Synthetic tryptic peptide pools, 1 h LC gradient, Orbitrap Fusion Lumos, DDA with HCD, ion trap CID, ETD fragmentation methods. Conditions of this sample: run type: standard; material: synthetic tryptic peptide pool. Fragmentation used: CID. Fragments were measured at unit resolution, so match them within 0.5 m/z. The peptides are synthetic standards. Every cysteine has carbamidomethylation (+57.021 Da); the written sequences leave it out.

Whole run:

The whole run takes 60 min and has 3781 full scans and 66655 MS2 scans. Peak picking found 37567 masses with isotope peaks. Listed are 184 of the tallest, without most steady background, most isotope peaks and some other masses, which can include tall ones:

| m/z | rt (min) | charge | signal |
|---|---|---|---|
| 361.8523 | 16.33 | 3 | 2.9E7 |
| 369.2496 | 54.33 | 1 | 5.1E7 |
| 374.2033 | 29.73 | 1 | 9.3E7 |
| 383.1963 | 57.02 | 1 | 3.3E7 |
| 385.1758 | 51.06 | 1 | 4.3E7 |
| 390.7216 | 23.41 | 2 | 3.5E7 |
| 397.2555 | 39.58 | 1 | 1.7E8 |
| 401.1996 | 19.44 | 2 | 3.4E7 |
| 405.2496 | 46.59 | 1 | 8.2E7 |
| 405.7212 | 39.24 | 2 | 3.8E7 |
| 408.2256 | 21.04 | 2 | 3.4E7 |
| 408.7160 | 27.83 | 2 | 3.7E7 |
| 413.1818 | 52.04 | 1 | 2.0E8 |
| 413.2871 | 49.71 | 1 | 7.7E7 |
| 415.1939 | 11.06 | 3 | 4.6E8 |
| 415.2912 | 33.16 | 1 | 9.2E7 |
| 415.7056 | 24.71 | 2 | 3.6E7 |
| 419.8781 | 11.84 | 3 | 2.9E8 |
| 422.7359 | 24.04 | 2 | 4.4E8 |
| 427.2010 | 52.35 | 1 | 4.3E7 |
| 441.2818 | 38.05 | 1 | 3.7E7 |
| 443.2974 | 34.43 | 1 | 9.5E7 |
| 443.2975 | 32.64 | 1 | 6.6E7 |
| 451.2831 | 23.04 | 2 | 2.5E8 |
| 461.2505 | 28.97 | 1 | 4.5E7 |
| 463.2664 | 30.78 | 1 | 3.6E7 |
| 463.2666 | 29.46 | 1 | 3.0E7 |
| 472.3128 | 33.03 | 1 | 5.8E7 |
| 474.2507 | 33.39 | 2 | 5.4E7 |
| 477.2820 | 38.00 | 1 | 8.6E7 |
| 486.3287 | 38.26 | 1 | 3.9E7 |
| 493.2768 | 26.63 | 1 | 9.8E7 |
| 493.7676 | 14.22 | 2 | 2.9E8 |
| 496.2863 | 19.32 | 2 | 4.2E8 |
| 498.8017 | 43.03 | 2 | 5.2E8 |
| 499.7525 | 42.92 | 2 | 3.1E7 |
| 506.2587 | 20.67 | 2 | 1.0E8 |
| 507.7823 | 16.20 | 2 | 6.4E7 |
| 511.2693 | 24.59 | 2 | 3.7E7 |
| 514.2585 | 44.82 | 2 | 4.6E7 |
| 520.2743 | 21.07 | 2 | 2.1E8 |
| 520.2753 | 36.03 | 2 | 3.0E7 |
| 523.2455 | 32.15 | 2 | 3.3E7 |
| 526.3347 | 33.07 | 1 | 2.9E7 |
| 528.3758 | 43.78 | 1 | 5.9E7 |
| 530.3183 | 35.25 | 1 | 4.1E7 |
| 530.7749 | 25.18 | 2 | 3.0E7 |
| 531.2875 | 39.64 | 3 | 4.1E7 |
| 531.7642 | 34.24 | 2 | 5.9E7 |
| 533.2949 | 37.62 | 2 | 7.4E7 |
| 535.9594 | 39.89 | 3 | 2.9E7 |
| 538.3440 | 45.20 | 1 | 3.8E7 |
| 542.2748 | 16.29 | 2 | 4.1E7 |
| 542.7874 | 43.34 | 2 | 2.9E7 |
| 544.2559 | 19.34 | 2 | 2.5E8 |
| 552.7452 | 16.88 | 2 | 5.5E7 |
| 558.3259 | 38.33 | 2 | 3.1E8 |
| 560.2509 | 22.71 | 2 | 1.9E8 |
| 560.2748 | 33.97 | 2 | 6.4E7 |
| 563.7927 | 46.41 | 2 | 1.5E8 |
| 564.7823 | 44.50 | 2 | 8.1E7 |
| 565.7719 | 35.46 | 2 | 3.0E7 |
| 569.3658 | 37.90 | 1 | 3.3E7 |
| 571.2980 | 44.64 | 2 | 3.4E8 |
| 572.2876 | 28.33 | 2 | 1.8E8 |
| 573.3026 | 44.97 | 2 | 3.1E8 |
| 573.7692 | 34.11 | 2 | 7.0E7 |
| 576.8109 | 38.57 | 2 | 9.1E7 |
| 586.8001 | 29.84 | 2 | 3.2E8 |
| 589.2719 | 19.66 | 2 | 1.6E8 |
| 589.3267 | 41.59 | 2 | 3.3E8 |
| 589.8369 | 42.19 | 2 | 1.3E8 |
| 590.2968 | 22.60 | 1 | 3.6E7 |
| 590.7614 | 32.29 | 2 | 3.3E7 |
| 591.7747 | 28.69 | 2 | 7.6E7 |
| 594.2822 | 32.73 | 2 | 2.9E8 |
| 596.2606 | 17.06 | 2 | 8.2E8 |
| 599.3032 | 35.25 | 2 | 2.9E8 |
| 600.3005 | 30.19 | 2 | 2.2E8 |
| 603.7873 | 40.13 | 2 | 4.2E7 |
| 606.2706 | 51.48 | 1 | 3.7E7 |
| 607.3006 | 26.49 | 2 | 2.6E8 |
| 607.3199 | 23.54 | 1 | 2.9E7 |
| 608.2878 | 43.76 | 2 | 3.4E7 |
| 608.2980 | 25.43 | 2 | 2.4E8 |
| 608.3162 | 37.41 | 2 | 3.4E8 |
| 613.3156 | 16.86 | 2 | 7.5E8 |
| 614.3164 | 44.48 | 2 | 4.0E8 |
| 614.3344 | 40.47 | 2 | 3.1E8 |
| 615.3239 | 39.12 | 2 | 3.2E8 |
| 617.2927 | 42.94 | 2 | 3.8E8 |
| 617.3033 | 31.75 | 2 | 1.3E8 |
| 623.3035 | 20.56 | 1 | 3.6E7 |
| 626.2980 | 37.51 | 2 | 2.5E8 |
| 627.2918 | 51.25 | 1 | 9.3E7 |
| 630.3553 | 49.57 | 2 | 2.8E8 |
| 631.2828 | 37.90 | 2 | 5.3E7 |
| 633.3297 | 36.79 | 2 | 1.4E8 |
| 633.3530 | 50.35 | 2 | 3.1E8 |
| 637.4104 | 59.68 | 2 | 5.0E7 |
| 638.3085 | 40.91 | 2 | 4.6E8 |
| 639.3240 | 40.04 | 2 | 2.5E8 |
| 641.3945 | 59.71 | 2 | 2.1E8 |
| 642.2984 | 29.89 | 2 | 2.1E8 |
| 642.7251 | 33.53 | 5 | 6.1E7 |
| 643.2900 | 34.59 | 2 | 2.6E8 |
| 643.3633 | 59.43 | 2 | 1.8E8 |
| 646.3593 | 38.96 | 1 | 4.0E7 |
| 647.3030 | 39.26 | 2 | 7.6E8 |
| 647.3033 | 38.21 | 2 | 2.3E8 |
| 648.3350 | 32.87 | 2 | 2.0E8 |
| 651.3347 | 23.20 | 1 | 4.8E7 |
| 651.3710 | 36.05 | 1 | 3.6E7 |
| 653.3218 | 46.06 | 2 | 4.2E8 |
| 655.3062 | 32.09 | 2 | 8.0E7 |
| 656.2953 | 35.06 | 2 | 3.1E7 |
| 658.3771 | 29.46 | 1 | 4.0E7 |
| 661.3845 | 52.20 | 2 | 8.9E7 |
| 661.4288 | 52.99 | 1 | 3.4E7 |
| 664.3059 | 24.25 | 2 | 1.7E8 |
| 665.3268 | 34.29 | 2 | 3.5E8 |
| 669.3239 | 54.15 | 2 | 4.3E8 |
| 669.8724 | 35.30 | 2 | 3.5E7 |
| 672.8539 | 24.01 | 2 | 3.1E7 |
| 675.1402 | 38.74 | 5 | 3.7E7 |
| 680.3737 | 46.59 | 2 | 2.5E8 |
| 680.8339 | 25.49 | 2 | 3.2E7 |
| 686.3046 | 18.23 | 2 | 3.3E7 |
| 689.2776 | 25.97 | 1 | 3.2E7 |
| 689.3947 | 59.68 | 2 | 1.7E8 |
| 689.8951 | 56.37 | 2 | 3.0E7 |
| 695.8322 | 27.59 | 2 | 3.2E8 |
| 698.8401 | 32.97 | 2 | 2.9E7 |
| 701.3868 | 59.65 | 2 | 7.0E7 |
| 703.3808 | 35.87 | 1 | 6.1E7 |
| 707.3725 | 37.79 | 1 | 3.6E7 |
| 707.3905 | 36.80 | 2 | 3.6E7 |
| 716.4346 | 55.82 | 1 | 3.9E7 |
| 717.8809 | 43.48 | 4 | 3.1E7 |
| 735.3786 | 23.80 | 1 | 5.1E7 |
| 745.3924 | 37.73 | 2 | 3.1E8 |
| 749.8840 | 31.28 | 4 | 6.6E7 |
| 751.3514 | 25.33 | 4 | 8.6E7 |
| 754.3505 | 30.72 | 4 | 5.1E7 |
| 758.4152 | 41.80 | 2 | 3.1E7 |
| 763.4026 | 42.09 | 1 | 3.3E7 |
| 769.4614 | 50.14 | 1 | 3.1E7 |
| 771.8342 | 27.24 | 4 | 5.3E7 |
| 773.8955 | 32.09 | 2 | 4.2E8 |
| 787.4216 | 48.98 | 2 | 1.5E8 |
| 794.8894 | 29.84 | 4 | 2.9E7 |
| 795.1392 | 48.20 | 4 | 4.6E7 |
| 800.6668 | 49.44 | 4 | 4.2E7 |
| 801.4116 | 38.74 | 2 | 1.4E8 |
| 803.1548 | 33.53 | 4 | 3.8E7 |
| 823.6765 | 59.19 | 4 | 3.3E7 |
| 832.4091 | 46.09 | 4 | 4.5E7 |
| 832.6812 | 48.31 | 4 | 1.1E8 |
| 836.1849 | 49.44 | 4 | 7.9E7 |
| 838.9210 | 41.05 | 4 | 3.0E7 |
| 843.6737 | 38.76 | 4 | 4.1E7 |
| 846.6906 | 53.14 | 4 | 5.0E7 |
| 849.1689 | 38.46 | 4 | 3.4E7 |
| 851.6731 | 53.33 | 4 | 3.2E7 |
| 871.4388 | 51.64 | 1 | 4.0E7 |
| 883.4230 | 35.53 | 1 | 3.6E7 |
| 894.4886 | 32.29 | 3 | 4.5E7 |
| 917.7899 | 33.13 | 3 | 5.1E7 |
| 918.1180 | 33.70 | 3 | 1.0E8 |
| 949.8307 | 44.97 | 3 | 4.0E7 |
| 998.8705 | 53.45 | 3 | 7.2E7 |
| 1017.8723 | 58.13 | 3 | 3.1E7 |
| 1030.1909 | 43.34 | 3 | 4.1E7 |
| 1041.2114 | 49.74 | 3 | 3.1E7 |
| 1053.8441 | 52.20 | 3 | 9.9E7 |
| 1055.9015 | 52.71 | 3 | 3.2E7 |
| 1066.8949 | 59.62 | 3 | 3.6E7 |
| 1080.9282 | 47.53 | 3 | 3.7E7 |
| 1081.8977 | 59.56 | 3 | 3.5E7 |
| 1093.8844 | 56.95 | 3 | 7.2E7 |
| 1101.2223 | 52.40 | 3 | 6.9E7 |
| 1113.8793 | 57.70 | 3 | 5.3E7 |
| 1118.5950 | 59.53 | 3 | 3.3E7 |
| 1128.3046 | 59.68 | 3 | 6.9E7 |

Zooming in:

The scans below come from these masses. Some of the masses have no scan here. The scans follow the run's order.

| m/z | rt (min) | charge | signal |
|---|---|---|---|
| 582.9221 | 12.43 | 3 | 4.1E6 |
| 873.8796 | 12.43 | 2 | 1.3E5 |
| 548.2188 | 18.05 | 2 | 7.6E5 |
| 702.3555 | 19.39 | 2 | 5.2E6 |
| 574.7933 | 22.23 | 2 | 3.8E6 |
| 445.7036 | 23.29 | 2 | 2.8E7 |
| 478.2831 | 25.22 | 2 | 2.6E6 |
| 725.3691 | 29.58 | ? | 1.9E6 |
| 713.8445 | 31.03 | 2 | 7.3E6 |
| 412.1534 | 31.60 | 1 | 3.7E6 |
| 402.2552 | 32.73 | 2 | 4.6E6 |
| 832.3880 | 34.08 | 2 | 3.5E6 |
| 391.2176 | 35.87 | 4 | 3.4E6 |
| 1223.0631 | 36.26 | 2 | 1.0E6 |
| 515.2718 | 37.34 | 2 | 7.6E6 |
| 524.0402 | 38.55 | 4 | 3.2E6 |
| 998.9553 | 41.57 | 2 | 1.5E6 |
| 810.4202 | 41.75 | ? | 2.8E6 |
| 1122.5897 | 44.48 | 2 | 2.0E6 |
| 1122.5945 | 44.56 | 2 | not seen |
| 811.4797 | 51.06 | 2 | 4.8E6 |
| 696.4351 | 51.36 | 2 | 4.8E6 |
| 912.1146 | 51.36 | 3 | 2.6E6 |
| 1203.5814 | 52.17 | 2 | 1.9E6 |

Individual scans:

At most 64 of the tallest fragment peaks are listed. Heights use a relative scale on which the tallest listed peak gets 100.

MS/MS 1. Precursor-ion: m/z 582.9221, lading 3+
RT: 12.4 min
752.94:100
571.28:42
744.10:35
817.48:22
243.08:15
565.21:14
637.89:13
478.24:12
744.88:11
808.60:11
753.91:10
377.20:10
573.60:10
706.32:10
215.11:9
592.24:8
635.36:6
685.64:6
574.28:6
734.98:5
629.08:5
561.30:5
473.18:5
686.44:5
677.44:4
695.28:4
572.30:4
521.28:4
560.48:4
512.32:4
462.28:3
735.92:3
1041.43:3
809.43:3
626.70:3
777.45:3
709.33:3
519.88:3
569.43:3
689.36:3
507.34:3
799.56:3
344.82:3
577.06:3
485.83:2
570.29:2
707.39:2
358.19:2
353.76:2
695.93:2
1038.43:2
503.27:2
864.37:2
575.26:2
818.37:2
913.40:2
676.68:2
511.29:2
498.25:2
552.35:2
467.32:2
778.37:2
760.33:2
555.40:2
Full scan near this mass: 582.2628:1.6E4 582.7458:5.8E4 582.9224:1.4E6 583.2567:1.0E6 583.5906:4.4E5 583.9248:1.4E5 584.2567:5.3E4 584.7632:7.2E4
Fragment matches: 377.20 y3 +SDR, 478.24 y4 +T, 592.24 y5 +N, 706.32 y6 +N, 777.45 y7 +A, 864.37 y8 +S, 1038.43 y10 +SS, 519.88 y10(2+), 637.89 y12(2+) +VH, 695.28 y13(2+) +D, 752.94 y14(2+) +D, 817.48 y15(2+) +E, 243.08 b2 +LE, 358.19 b3 +D, 473.18 b4 +D, 709.33 b6 +VH, 485.83 b9(2+) +SSS, 1041.43 b10 +A, 521.28 b10(2+), 635.36 b12(2+) +NN, 574.28 y5-H2O, 744.10 y14-H2O(2+), 808.60 y15-H2O(2+), 215.11 a2, 575.26 y5-H2O 13C, 707.39 y6 13C
Top candidate: LEDDVHSSSANNTSDR - 0.99

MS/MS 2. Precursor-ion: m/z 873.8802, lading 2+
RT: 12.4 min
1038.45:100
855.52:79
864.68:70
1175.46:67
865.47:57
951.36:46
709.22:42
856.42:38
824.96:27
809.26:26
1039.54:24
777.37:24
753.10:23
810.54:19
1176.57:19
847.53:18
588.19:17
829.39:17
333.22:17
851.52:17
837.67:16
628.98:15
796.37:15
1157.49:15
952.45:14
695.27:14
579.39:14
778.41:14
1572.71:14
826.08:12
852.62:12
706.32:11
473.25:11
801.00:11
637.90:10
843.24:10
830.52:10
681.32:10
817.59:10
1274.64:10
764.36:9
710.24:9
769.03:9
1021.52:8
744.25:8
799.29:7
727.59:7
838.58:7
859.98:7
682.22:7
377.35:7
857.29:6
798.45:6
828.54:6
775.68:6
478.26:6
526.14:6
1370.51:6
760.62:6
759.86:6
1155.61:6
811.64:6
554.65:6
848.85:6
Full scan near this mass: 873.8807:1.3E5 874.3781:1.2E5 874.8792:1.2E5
The same neutral mass as scan 1, in a different charge state and at about the same time. Shared peaks include scan 1's y4, y6, y7, y10, y12(2+), y13(2+), y14(2+) and y15(2+).
Fragment matches: 377.35 y3 +SDR, 478.26 y4 +T, 706.32 y6 +NN, 777.37 y7 +A, 951.36 y9 +SS, 1038.45 y10 +S, 1175.46 y11 +H, 588.19 y11(2+), 1274.64 y12 +V, 637.90 y12(2+), 695.27 y13(2+) +D, 753.10 y14(2+) +D, 817.59 y15(2+) +E, 473.25 b4, 709.22 b6 +VH, 796.37 b7 +S, 1155.61 b11, 1370.51 b13 +NT, 1572.71 b15 +SD, 1021.52 y10-NH3, 1157.49 y11-H2O, 579.39 y11-H2O(2+), 628.98 y12-H2O(2+), 681.32 a6, 864.68 p-H2O(2+), 710.24 b6 13C, 1039.54 y10 13C, 1176.57 y11 13C
Top candidate: LEDDVHSSSANNTSDR - 0.99

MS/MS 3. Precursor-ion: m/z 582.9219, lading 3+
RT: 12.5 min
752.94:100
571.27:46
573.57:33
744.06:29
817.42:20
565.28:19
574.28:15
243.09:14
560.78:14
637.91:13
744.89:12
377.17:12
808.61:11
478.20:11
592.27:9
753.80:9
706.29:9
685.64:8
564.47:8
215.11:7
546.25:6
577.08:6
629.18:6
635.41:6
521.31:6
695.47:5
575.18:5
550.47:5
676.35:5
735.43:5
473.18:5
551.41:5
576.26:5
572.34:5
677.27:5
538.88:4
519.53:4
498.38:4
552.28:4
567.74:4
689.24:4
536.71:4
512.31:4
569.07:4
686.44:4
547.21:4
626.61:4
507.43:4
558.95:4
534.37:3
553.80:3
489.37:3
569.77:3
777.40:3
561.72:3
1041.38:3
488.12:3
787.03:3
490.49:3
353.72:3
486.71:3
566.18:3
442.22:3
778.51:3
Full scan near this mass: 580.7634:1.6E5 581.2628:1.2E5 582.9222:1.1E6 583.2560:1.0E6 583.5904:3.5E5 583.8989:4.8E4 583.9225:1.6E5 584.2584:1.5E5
The same precursor as scan 1 and at about the same time. Recurring here: that scan's y4, y5, y6, y7, y12(2+), y13(2+), y14(2+) and y15(2+).
Fragment matches: 377.17 y3 +SDR, 478.20 y4 +T, 592.27 y5 +N, 706.29 y6 +N, 777.40 y7 +A, 637.91 y12(2+), 695.47 y13(2+) +D, 752.94 y14(2+) +D, 817.42 y15(2+) +E, 243.09 b2 +LE, 473.18 b4 +DD, 442.22 b8(2+), 1041.38 b10 +SA, 521.31 b10(2+), 635.41 b12(2+) +NN, 685.64 b13(2+) +T, 574.28 y5-H2O, 689.24 y6-NH3, 215.11 a2
Top candidate: LEDDVHSSSANNTSDR - 0.99

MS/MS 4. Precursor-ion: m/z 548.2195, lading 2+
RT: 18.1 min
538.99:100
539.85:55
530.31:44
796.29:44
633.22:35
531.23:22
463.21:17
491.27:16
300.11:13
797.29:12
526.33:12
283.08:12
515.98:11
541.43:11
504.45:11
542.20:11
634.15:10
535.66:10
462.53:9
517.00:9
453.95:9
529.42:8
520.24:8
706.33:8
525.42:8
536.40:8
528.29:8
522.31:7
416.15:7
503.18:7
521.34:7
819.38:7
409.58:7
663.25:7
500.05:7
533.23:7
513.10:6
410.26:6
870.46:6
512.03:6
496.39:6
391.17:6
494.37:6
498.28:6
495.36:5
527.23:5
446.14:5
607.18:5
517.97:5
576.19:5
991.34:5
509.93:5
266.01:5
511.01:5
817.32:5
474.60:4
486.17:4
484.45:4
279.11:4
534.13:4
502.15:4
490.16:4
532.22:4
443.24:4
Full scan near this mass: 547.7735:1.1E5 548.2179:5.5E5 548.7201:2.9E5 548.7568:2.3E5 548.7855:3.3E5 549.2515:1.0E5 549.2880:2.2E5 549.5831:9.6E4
Fragment matches: 279.11 y2 +PY, 416.15 y3 +H, 576.19 y4 +C, 633.22 y5 +G, 796.29 y6 +Y, 491.27 y8(2+) +GQ, 300.11 b3 +NGQ, 463.21 b4 +Y, 520.24 b5 +G, 817.32 b7 +CH, 283.08 b3-NH3, 446.14 b4-NH3, 502.15 b5-H2O, 503.18 b5-NH3, 663.25 b6-NH3, 538.99 p-H2O(2+), 634.15 y5 13C, 797.29 y6 13C
Top candidate: NGQYGCHPY - 0.99

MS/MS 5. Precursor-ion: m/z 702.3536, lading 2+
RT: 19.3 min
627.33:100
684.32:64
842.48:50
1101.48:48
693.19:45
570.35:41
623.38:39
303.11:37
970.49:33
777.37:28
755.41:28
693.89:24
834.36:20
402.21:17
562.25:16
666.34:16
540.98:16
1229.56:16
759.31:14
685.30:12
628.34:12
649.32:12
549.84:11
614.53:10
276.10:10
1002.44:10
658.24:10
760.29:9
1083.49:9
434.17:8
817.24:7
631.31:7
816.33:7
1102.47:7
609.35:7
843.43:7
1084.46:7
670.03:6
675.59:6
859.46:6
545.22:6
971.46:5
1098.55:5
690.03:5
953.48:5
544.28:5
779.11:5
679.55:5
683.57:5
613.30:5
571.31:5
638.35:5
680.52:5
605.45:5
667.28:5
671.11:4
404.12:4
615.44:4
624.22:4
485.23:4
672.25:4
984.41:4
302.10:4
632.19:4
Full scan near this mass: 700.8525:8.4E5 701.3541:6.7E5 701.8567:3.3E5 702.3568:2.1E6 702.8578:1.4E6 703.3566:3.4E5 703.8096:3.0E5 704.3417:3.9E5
Fragment matches: 303.11 y2 +QR, 402.21 y3 +V, 570.35 y5 +PA, 627.33 y6 +G, 755.41 y7 +Q, 842.48 y8 +S, 970.49 y9 +Q, 1098.55 y10 +Q, 549.84 y10(2+), 623.38 y11(2+) +F, 434.17 b4, 562.25 b5 +Q, 649.32 b6 +S, 777.37 b7 +Q, 834.36 b8 +G, 1002.44 b10 +PA, 1101.48 b11 +V, 1229.56 b12 +Q, 609.35 y6-H2O, 953.48 y9-NH3, 540.98 y10-H2O(2+), 614.53 y11-H2O(2+), 544.28 b5-H2O, 545.22 b5-NH3, 631.31 b6-H2O, 759.31 b7-H2O, 816.33 b8-H2O, 817.24 b8-NH3, 984.41 b10-H2O, 1083.49 b11-H2O, 693.19 p-H2O(2+), 571.31 y5 13C, 628.34 y6 13C, 843.43 y8 13C, 971.46 y9 13C, 1102.47 b11 13C
Top candidate: SAFQQSQGPAVQR - 0.99

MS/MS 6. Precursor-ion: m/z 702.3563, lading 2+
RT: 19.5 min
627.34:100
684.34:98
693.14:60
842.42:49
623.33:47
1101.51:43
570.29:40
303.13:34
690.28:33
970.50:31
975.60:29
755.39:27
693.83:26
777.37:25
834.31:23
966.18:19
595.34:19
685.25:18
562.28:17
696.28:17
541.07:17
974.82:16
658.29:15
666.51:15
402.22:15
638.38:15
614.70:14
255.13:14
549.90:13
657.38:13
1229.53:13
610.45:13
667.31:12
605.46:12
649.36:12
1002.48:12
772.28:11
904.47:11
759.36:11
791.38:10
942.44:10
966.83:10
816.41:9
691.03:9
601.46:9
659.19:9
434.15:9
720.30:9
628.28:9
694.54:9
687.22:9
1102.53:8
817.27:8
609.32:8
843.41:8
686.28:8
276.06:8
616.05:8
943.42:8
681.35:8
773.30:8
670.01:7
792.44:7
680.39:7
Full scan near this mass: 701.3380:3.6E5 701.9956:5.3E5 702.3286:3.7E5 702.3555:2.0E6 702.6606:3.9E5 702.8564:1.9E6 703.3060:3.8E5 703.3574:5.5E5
The same precursor as scan 5 and at about the same time. The peaks in common include scan 5's y3, y5, y6, y7, y8, y9, y10(2+) and y11(2+).
Fragment matches: 303.13 y2 +QR, 402.22 y3 +V, 570.29 y5 +PA, 627.34 y6 +G, 755.39 y7 +Q, 842.42 y8 +S, 970.50 y9 +Q, 549.90 y10(2+) +Q, 623.33 y11(2+) +F, 434.15 b4, 562.28 b5 +Q, 649.36 b6 +S, 777.37 b7 +Q, 834.31 b8 +G, 1002.48 b10 +PA, 1101.51 b11 +V, 1229.53 b12 +Q, 759.36 b7-H2O, 816.41 b8-H2O, 693.14 p-H2O(2+), 628.28 y6 13C, 843.41 y8 13C, 1102.53 b11 13C
Top candidate: SAFQQSQGPAVQR - 0.99

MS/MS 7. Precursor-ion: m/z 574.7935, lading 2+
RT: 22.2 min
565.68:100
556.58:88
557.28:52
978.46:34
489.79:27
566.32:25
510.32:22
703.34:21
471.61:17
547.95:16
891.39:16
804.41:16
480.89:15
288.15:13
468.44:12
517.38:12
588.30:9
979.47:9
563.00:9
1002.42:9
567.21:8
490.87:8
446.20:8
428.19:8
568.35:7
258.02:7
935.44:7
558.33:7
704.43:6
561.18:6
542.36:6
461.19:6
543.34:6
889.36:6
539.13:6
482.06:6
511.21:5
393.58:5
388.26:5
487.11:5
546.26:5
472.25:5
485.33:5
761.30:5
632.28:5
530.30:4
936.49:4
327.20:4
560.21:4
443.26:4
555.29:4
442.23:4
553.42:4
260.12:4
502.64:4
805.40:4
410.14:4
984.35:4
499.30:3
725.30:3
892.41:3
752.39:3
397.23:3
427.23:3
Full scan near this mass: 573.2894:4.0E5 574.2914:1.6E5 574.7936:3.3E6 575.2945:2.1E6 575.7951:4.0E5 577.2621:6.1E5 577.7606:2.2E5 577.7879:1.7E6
Fragment matches: 260.12 y2 +LK, 388.26 y3 +Q, 517.38 y4 +E, 588.30 y5 +A, 703.34 y6 +D, 804.41 y7 +T, 891.39 y8 +S, 978.46 y9 +S, 489.79 y9(2+), 546.26 y10(2+) +L, 446.20 b5, 561.18 b6 +D, 632.28 b7 +A, 761.30 b8 +E, 889.36 b9 +Q, 1002.42 b10 +L, 499.30 y4-H2O, 480.89 y9-H2O(2+), 327.20 b4-H2O, 428.19 b5-H2O, 984.35 b10-H2O, 565.68 p-H2O(2+), 704.43 y6 13C, 805.40 y7 13C, 892.41 y8 13C, 979.47 y9 13C
Top candidate: GLSSTDAEQLK - 0.99

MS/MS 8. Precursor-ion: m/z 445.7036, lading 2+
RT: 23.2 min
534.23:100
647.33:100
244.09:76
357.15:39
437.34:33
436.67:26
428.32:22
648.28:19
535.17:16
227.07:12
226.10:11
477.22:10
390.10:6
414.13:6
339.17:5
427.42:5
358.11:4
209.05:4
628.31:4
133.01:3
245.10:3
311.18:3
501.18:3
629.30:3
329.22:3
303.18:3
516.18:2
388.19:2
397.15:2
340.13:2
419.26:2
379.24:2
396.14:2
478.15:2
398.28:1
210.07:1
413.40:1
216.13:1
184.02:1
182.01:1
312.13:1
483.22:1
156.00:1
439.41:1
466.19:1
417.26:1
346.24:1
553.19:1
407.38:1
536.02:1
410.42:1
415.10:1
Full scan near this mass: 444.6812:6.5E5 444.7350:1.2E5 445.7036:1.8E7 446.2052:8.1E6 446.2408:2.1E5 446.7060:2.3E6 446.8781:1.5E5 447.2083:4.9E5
Fragment matches: 303.18 y2 +FH, 390.10 y3 +S, 477.22 y4 +S, 534.23 y5 +G, 647.33 y6 +L, 388.19 y7(2+) +Q, 244.09 b2 +DQ, 357.15 b3 +L, 414.13 b4 +G, 501.18 b5 +S, 516.18 y5-H2O, 226.10 b2-H2O, 227.07 b2-NH3, 339.17 b3-H2O, 396.14 b4-H2O, 397.15 b4-NH3, 329.22 a3, 436.67 p-H2O(2+), 358.11 b3 13C, 415.10 b4 13C, 478.15 y4 13C, 535.17 y5 13C, 648.28 y6 13C
Top candidate: DQLGSSFH - 0.60; alternatively NELGSSFH - 0.40
The fragments do not clearly separate these candidates.

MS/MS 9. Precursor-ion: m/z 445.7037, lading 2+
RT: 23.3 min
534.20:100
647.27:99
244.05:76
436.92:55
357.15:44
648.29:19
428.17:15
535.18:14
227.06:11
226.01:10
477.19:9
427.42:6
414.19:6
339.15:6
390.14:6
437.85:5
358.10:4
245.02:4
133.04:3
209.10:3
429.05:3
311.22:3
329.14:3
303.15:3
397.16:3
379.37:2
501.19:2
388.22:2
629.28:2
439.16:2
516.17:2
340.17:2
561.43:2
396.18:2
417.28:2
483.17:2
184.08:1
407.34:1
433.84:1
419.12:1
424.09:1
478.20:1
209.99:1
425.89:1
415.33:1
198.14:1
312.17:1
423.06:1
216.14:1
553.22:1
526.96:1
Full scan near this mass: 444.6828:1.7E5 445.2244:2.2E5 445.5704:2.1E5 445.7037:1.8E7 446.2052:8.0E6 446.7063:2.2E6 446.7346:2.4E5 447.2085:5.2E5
Fragment matches: 303.15 y2 +FH, 390.14 y3 +S, 477.19 y4 +S, 534.20 y5 +G, 647.27 y6 +L, 244.05 b2 +NE, 357.15 b3 +L, 414.19 b4 +G, 501.19 b5 +S, 516.17 y5-H2O, 629.28 y6-H2O, 226.01 b2-H2O, 227.06 b2-NH3, 339.15 b3-H2O, 397.16 b4-NH3, 329.14 a3, 436.92 p-H2O(2+), 358.10 b3 13C, 415.33 b4 13C, 478.20 y4 13C, 535.18 y5 13C, 648.29 y6 13C
Top candidate: NELGSSFH - 0.50; alternatively DQLGSSFH - 0.40
The fragments do not clearly separate these candidates.

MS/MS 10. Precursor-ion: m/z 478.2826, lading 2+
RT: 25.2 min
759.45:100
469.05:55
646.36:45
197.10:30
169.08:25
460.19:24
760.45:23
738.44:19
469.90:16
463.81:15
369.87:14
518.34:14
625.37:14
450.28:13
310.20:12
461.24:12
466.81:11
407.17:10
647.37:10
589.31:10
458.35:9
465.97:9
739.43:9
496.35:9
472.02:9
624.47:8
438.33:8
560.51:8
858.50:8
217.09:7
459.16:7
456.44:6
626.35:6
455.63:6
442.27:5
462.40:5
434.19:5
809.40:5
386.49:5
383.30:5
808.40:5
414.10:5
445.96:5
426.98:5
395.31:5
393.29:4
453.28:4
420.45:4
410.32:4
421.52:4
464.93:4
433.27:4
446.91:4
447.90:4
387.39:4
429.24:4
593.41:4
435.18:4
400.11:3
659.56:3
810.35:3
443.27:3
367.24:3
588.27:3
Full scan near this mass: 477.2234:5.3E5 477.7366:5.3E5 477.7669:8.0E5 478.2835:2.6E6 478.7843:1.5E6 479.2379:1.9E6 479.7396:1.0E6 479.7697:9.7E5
Fragment matches: 461.24 y4, 518.34 y5 +G, 589.31 y6 +A, 646.36 y7 +G, 759.45 y8 +L, 858.50 y9 +V, 197.10 b2 +PV, 310.20 b3 +L, 367.24 b4 +G, 438.33 b5 +A, 809.40 b9, 169.08 a2, 469.05 p-H2O(2+), 647.37 y7 13C, 760.45 y8 13C
Top candidate: PVLGAGSLNK - 0.99

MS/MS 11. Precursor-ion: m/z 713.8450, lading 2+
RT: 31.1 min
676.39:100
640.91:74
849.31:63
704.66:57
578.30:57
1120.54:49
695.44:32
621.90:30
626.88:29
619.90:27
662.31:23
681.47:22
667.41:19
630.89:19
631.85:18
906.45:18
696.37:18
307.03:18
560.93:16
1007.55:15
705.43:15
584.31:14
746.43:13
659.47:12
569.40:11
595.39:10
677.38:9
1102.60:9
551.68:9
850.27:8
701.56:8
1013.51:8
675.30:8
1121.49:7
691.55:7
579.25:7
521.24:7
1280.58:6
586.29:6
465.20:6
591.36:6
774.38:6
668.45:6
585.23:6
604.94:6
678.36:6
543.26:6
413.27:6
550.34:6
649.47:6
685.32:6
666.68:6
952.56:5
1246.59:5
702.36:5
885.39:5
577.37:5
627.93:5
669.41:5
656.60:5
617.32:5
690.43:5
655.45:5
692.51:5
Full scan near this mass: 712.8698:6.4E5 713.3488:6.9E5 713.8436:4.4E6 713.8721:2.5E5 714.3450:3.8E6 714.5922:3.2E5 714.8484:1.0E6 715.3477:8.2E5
Fragment matches: 307.03 y3 +CAG, 521.24 y5 +TL, 849.31 y8 +PAC, 465.20 b4, 578.30 b5 +L, 675.30 b6 +P, 746.43 b7 +A, 906.45 b8 +C, 1007.55 b9 +T, 1120.54 b10 +L, 560.93 b10(2+), 1280.58 b11 +C, 640.91 b11(2+), 676.39 b12(2+) +A, 1102.60 b10-H2O, 550.34 a5, 704.66 p-H2O(2+), 579.25 b5 13C, 850.27 y8 13C, 1121.49 b10 13C
Top candidate: VVHELPACTLCAG - 0.99

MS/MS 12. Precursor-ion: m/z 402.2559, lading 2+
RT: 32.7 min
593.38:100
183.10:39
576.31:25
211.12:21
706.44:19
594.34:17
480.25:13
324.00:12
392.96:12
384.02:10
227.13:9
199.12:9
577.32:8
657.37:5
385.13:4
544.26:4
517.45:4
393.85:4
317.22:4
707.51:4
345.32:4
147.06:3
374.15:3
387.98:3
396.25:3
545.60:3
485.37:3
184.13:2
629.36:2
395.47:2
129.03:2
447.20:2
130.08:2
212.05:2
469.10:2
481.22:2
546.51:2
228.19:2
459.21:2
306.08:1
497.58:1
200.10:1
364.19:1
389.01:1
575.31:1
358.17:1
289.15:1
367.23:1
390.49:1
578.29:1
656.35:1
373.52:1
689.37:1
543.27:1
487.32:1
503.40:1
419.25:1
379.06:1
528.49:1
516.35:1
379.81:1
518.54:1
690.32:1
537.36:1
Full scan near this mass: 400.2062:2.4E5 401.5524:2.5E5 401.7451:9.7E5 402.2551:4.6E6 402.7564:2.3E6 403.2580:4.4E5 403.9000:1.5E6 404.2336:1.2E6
Fragment matches: 147.06 y1 +K, 317.22 y3 +GI, 480.25 y4 +Y, 593.38 y5 +I, 706.44 y6 +I, 211.12 b2 +PI, 544.26 b5 +IYG, 657.37 b6 +I, 576.31 y5-NH3, 183.10 a2, 629.36 a6, 481.22 y4 13C, 577.32 y5-NH3 13C, 594.34 y5 13C, 707.51 y6 13C
Top candidate: PIIYGIK - 0.99

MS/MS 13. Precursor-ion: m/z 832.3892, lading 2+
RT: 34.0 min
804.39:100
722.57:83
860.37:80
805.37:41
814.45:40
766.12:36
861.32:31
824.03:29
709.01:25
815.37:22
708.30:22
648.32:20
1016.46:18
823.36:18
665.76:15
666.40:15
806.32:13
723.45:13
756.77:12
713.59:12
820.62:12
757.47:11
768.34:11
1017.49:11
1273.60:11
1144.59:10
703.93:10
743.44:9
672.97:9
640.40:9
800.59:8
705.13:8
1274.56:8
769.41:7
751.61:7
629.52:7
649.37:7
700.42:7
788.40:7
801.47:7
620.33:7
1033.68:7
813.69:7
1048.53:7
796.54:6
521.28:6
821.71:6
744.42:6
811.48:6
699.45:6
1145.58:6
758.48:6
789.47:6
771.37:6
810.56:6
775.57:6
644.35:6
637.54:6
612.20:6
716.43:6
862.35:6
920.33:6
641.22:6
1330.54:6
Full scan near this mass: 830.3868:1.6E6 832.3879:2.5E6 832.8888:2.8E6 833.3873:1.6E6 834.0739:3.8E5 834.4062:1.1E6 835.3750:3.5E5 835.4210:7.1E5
Fragment matches: 860.37 y8, 804.39 b8, 1144.59 b11 +PDQ, 1273.60 b12 +E, 1330.54 b13 +G, 722.57 b14(2+) +I, 766.12 b15(2+) +S, 521.28 a5, 620.33 a6, 648.32 y6 or b6, 1016.46 y10 or b10, 823.36 p-H2O(2+), 805.37 b8 13C, 861.32 y8 13C, 1145.58 b11 13C, 1274.56 b12 13C
Top candidate: WPHGAVGVPDQEGISD - 0.99

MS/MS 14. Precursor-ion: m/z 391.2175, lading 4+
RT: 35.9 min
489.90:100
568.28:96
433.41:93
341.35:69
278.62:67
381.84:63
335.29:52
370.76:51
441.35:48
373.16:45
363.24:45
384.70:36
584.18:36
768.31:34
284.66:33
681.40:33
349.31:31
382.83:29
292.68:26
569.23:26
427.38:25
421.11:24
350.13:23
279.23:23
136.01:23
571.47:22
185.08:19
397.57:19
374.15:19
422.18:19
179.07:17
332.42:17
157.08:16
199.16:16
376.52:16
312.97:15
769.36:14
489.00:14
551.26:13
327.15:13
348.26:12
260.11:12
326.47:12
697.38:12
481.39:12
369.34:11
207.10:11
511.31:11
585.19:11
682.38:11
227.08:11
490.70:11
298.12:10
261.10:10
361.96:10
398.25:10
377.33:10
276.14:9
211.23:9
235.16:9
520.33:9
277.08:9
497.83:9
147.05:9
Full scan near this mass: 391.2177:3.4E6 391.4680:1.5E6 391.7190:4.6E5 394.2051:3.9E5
Fragment matches: 681.40 y6, 341.35 y6(2+), 768.31 y7 +S, 384.70 y7(2+), 433.41 y8(2+) +P, 497.83 y9(2+) +E, 327.15 b3 +LGR, 568.28 b6 +GSP, 284.66 b6(2+), 697.38 b7 +E, 349.31 b7(2+), 441.35 b9(2+) +PS, 157.08 y1-H2O, 551.26 b6-NH3, 569.23 b6 13C, 682.38 y6 13C, 769.36 y7 13C
Top candidate: LGRGSPEPSALPPQR - 0.90

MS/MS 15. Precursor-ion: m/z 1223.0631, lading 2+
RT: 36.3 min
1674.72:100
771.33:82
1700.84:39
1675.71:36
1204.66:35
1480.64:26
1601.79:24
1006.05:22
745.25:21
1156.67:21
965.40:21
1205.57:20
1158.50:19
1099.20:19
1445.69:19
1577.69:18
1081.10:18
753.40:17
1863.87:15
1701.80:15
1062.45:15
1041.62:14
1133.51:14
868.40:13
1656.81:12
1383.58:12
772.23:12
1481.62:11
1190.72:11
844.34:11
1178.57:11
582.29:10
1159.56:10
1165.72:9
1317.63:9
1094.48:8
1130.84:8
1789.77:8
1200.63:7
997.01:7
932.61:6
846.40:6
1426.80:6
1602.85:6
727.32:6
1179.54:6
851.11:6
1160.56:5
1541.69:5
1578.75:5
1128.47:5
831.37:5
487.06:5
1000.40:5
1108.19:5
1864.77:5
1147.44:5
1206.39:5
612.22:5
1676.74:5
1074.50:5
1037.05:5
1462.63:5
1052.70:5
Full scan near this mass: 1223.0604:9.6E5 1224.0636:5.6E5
Fragment matches: 582.29 y5, 745.25 y6 +Y, 844.34 y7 +V, 1000.40 y9 +GV, 1128.47 y10 +Q, 1383.58 y13 +PGT, 1480.64 y14 +P, 1577.69 y15 +P, 1674.72 y16 +P, 1789.77 y17 +D, 1052.70 y20(2+) +GEK, 1081.10 y21(2+) +G, 771.33 b9, 868.40 b10 +P, 965.40 b11 +P, 1062.45 b12 +P, 1159.56 b13 +P, 1317.63 b15 +GT, 1445.69 b16 +Q, 1601.79 b18 +GV, 1700.84 b19 +V, 851.11 b19(2+), 1863.87 b20 +Y, 932.61 b20(2+), 1006.05 b21(2+) +F, 1041.62 b22(2+) +A, 1099.20 b23(2+) +D, 1156.67 b24(2+) +D, 727.32 y6-H2O, 1462.63 y14-H2O, 1656.81 y16-H2O, 753.40 b9-H2O, 772.23 b9 13C, 1160.56 b13 13C, 1481.62 y14 13C, 1578.75 y15 13C, 1602.85 b18 13C, 1675.71 y16 13C, 1701.80 b19 13C, 1864.77 b20 13C
Top candidate: GGAVGGEKDPPPPGTQGVVYFADDD - 0.99

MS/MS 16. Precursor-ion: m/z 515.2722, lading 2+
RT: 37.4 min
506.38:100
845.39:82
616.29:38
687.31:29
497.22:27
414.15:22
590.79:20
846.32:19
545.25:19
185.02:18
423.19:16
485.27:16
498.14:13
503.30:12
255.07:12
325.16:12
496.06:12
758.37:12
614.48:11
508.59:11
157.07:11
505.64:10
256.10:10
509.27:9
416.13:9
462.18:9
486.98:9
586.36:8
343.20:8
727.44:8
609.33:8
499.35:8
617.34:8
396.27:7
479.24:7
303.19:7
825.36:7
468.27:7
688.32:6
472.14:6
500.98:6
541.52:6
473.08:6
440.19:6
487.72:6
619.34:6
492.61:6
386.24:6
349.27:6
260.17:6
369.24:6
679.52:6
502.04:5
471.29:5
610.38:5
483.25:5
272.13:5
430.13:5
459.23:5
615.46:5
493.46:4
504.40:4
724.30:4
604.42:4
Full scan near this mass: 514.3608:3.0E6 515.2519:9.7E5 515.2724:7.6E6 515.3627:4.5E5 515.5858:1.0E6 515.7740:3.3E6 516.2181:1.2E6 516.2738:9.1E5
Fragment matches: 303.19 y2 +FH, 416.13 y3 +I, 545.25 y4 +E, 616.29 y5 +A, 687.31 y6 +A, 758.37 y7 +A, 845.39 y8 +S, 423.19 y8(2+), 185.02 b2 +AI, 272.13 b3 +S, 343.20 b4 +A, 414.15 b5 +A, 485.27 b6 +A, 727.44 b8 +EI, 325.16 b4-H2O, 396.27 b5-H2O, 157.07 a2, 386.24 a5, 506.38 p-H2O(2+), 617.34 y5 13C, 688.32 y6 13C, 846.32 y8 13C
Top candidate: AISAAAEIFH - 0.99

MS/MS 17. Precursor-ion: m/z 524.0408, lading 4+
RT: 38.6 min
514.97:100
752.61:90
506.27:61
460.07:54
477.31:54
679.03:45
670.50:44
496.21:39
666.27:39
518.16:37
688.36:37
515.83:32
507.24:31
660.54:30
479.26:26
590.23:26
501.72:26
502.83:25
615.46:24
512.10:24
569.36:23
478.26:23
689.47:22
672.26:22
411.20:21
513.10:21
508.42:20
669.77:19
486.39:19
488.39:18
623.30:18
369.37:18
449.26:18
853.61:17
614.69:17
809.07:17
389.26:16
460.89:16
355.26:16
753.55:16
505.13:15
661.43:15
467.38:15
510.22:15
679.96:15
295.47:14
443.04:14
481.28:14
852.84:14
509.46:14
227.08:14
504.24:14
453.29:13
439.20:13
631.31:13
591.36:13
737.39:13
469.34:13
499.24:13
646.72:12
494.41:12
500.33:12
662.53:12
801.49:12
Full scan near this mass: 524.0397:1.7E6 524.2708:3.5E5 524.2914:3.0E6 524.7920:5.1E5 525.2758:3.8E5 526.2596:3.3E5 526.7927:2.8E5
Fragment matches: 389.26 y3 +LEK, 631.31 y5 +NQ, 688.36 y6 +G, 801.49 y7 +I, 494.41 y9(2+) +GE, 679.03 y12(2+) +QIK, 752.61 y13(2+) +F, 809.07 y14(2+) +I, 666.27 y17(3+) +ELH, 227.08 b2 +PE, 477.31 b4 +LH, 590.23 b5 +I, 737.39 b6 +F, 369.37 b6(2+), 478.26 b4 13C, 591.36 b5 13C, 689.47 y6 13C
Top candidate: PELHIFQIKGEIGNQLEK - 0.99

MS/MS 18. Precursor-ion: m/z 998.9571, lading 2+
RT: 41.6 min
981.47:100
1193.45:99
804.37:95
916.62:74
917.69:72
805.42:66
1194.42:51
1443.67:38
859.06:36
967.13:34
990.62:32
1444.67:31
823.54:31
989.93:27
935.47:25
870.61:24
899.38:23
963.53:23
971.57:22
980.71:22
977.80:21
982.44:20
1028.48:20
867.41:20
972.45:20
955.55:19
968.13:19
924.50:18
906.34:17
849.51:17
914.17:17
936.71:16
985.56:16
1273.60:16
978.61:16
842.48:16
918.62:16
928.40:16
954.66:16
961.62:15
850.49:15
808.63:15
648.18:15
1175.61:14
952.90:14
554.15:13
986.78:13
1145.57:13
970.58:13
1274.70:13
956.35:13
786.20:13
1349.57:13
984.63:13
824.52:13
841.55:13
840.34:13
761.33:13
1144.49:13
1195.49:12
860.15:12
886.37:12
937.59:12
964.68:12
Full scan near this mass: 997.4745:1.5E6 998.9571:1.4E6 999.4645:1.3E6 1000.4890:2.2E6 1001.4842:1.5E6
Relative to scan 13, this peptide measures about 333.14 Da heavier. Shared peaks include scan 13's b8, b11 and b12. Shifted by that mass: that scan's y8 to 1193.45 (y11 here).
Fragment matches: 554.15 y5, 981.47 y9, 1193.45 y11 +PD, 1349.57 y13 +GV, 648.18 b6, 804.37 b8 +GV, 1144.49 b11 +PDQ, 1273.60 b12 +E, 1443.67 b14 +GI, 823.54 b16(2+) +SD, 859.06 b17(2+) +A, 916.62 b18(2+) +D, 989.93 p-H2O(2+), 982.44 y9 13C, 1194.42 y11 13C, 1274.70 b12 13C, 1444.67 b14 13C
Top candidate: WPHGAVGVPDQEGISDADF - 0.99

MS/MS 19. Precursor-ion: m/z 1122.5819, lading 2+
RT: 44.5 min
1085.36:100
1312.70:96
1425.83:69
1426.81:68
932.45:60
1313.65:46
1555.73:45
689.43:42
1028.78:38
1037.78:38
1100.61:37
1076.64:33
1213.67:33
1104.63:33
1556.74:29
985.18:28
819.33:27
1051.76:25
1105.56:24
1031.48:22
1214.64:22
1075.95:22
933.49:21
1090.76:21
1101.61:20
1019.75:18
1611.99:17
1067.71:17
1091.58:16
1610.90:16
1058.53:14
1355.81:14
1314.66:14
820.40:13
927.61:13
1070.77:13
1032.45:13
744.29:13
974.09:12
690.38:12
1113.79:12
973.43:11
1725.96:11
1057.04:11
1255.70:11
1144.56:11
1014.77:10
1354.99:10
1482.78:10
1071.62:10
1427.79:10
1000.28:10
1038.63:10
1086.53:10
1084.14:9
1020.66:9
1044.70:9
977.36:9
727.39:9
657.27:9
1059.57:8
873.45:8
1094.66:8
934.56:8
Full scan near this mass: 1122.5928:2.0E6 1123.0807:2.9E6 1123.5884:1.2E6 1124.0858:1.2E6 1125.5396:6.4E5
Fragment matches: 819.33 y8, 932.45 y9 +L, 1031.48 y10 +V, 1144.56 y11 +L, 1314.66 y13 +GI, 1555.73 y16 +PSG, 1037.78 y22(2+), 689.43 b8, 873.45 b10 +PS, 1100.61 b13 +GGI, 1213.67 b14 +L, 1312.70 b15 +V, 1425.83 b16 +L, 1482.78 b17 +G, 1610.90 b18 +Q, 1725.96 b19 +D, 927.61 b20(2+) +Q, 985.18 b21(2+) +D, 744.29 y7-H2O, 1028.78 b22(2+) or y22-H2O(2+), 1085.36 b23(2+) or y23-H2O(2+), 1113.79 p-H2O(2+), 690.38 b8 13C, 820.40 y8 13C, 933.49 y9 13C, 1032.45 y10 13C, 1101.61 b13 13C, 1214.64 b14 13C, 1313.65 b15 13C, 1426.81 b16 13C, 1556.74 y16 13C, 1611.99 b18 13C
Top candidate: GLGAGHPVPSGGILVLGQDQDSLG - 0.99

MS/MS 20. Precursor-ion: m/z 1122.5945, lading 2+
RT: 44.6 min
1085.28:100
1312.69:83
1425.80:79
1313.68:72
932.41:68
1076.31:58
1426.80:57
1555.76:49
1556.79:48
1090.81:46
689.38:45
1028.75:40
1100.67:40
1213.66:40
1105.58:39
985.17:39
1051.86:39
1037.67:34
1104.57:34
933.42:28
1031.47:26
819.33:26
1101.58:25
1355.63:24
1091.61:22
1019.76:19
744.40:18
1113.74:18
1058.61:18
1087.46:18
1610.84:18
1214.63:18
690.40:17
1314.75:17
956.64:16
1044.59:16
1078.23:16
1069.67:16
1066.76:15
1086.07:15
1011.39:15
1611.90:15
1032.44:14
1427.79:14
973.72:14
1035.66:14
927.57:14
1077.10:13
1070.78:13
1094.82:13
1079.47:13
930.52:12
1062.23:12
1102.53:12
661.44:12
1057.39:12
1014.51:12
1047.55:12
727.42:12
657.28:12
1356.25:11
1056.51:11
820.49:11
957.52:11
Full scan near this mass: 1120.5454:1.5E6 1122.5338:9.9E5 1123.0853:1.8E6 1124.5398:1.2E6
Same precursor as scan 19 and at about the same time. Recurring here: that scan's b16, b18, b21(2+), y8, y9, y10, y16 and y22(2+).
Fragment matches: 819.33 y8, 932.41 y9 +L, 1031.47 y10 +V, 1555.76 y16, 973.72 y20(2+), 1037.67 y22(2+) +GA, 689.38 b8, 930.52 b11 +PSG, 1100.67 b13 +GI, 1213.66 b14 +L, 1312.69 b15 +V, 1425.80 b16 +L, 1610.84 b18 +GQ, 985.17 b21(2+) +DQD, 661.44 a8, 1028.75 b22(2+) or y22-H2O(2+), 1085.28 b23(2+) or y23-H2O(2+), 1113.74 p-H2O(2+), 690.40 b8 13C, 820.49 y8 13C, 933.42 y9 13C, 1032.44 y10 13C, 1101.58 b13 13C, 1214.63 b14 13C, 1313.68 b15 13C, 1426.80 b16 13C, 1556.79 y16 13C, 1611.90 b18 13C
Top candidate: GLGAGHPVPSGGILVLGQDQDSLG - 0.90

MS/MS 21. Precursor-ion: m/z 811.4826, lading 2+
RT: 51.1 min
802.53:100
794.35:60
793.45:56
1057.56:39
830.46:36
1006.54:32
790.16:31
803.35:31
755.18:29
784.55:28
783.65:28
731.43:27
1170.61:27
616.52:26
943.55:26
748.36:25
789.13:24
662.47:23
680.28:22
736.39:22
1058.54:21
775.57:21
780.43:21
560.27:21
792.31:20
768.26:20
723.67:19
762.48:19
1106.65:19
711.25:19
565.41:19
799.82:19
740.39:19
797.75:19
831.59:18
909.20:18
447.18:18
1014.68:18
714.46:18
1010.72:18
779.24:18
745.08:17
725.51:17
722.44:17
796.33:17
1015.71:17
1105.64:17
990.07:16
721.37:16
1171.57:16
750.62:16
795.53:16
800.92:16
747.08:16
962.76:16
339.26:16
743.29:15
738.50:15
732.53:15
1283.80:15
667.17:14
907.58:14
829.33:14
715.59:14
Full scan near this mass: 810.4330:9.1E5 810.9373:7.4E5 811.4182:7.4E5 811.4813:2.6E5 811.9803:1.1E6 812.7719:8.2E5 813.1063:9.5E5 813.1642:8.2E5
Fragment matches: 731.43 y7, 830.46 y8 +V, 943.55 y9 +L, 1057.56 y10 +N, 1170.61 y11 +L, 1283.80 y12 +L, 339.26 b3 +PQL, 565.41 b5 +LL, 1006.54 b9, 662.47 b6-NH3, 802.53 p-H2O(2+), 732.53 y7 13C, 831.59 y8 13C, 1058.54 y10 13C, 1171.57 y11 13C
Top candidate: PQLLLNLVDSPITAK - 0.99

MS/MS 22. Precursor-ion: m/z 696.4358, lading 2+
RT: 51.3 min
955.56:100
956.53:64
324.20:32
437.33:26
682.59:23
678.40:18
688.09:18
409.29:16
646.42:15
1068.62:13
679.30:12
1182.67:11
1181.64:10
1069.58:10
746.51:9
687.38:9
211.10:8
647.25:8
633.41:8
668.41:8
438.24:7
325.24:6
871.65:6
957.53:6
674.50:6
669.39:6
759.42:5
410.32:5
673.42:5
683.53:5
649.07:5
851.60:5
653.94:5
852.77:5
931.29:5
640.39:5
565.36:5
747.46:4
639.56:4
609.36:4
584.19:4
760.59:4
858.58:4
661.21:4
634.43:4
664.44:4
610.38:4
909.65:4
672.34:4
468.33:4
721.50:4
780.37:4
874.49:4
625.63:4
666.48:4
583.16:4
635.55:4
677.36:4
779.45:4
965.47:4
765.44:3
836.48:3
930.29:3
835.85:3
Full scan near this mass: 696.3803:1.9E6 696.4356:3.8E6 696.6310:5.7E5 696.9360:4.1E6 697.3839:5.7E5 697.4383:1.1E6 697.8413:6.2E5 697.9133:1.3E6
Relative to scan 10, this peptide measures about 436.31 Da heavier. Shared peaks include scan 10's y7, y8 and y9. Shifted by that mass: scan 10's b2 to 633.41 (b6 here), b3 to 746.51 (b7 here), b5 to 874.49 (b9 here).
Fragment matches: 646.42 y7, 759.42 y8 +L, 858.58 y9 +V, 955.56 y10 +P, 1068.62 y11 +L, 1181.64 y12 +L, 211.10 b2 +PL, 324.20 b3 +L, 437.33 b4 +L, 633.41 b6 +PV, 746.51 b7 +L, 874.49 b9 +GA, 409.29 a4, 687.38 p-H2O(2+), 438.24 b4 13C, 634.43 b6 13C, 647.25 y7 13C, 747.46 b7 13C, 956.53 y10 13C, 1069.58 y11 13C
Top candidate: PLLLPVLGAGSLNK - 0.99

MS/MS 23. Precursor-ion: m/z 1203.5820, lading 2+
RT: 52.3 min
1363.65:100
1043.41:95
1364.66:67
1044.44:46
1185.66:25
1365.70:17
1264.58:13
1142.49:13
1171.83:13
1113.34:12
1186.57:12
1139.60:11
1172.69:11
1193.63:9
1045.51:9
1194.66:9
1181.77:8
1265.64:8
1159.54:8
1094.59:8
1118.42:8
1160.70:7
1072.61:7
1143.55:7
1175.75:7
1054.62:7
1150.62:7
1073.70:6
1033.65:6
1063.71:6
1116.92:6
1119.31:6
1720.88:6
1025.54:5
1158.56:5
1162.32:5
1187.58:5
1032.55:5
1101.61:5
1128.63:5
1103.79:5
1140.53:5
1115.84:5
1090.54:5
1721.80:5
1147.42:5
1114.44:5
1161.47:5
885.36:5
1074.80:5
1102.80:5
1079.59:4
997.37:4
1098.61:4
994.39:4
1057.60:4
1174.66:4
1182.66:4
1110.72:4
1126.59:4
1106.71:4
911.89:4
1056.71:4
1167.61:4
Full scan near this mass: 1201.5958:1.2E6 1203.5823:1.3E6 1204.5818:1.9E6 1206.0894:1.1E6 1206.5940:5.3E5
Fragment matches: 1043.41 y9, 1142.49 y10 +V, 1094.59 b10, 1193.63 b11 +V, 1264.58 b12 +A, 1363.65 b13 +V, 1720.88 b16 +PFL, 1113.34 b21(2+), 1044.44 y9 13C, 1143.55 y10 13C, 1265.64 b12 13C, 1364.66 b13 13C, 1721.80 b16 13C
Top candidate: VIEEHFGPNAVAVPFLSDAACY - 0.90

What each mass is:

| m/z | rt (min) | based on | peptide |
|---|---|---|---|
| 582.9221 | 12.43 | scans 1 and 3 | LEDDVHSSSANNTSDR |
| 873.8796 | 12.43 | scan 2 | LEDDVHSSSANNTSDR |
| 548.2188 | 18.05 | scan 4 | NGQYGCHPY |
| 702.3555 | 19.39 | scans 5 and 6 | SAFQQSQGPAVQR |
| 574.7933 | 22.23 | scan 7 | GLSSTDAEQLK |
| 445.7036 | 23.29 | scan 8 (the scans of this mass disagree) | DQLGSSFH (uncertain) |
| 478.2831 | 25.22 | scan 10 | PVLGAGSLNK |
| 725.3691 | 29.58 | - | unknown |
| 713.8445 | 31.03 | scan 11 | VVHELPACTLCAG |
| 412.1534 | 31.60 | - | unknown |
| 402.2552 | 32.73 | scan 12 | PIIYGIK |
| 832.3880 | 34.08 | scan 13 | WPHGAVGVPDQEGISD |
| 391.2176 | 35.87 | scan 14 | LGRGSPEPSALPPQR |
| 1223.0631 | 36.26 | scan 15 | GGAVGGEKDPPPPGTQGVVYFADDD |
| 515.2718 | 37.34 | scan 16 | AISAAAEIFH |
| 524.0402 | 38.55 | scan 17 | PELHIFQIKGEIGNQLEK |
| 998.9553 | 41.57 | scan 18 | WPHGAVGVPDQEGISDADF |
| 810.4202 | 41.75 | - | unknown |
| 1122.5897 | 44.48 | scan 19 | GLGAGHPVPSGGILVLGQDQDSLG |
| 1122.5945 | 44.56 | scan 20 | GLGAGHPVPSGGILVLGQDQDSLG |
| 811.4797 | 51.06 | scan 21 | PQLLLNLVDSPITAK |
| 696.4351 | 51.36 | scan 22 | PLLLPVLGAGSLNK |
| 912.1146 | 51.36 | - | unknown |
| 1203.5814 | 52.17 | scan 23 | VIEEHFGPNAVAVPFLSDAACY |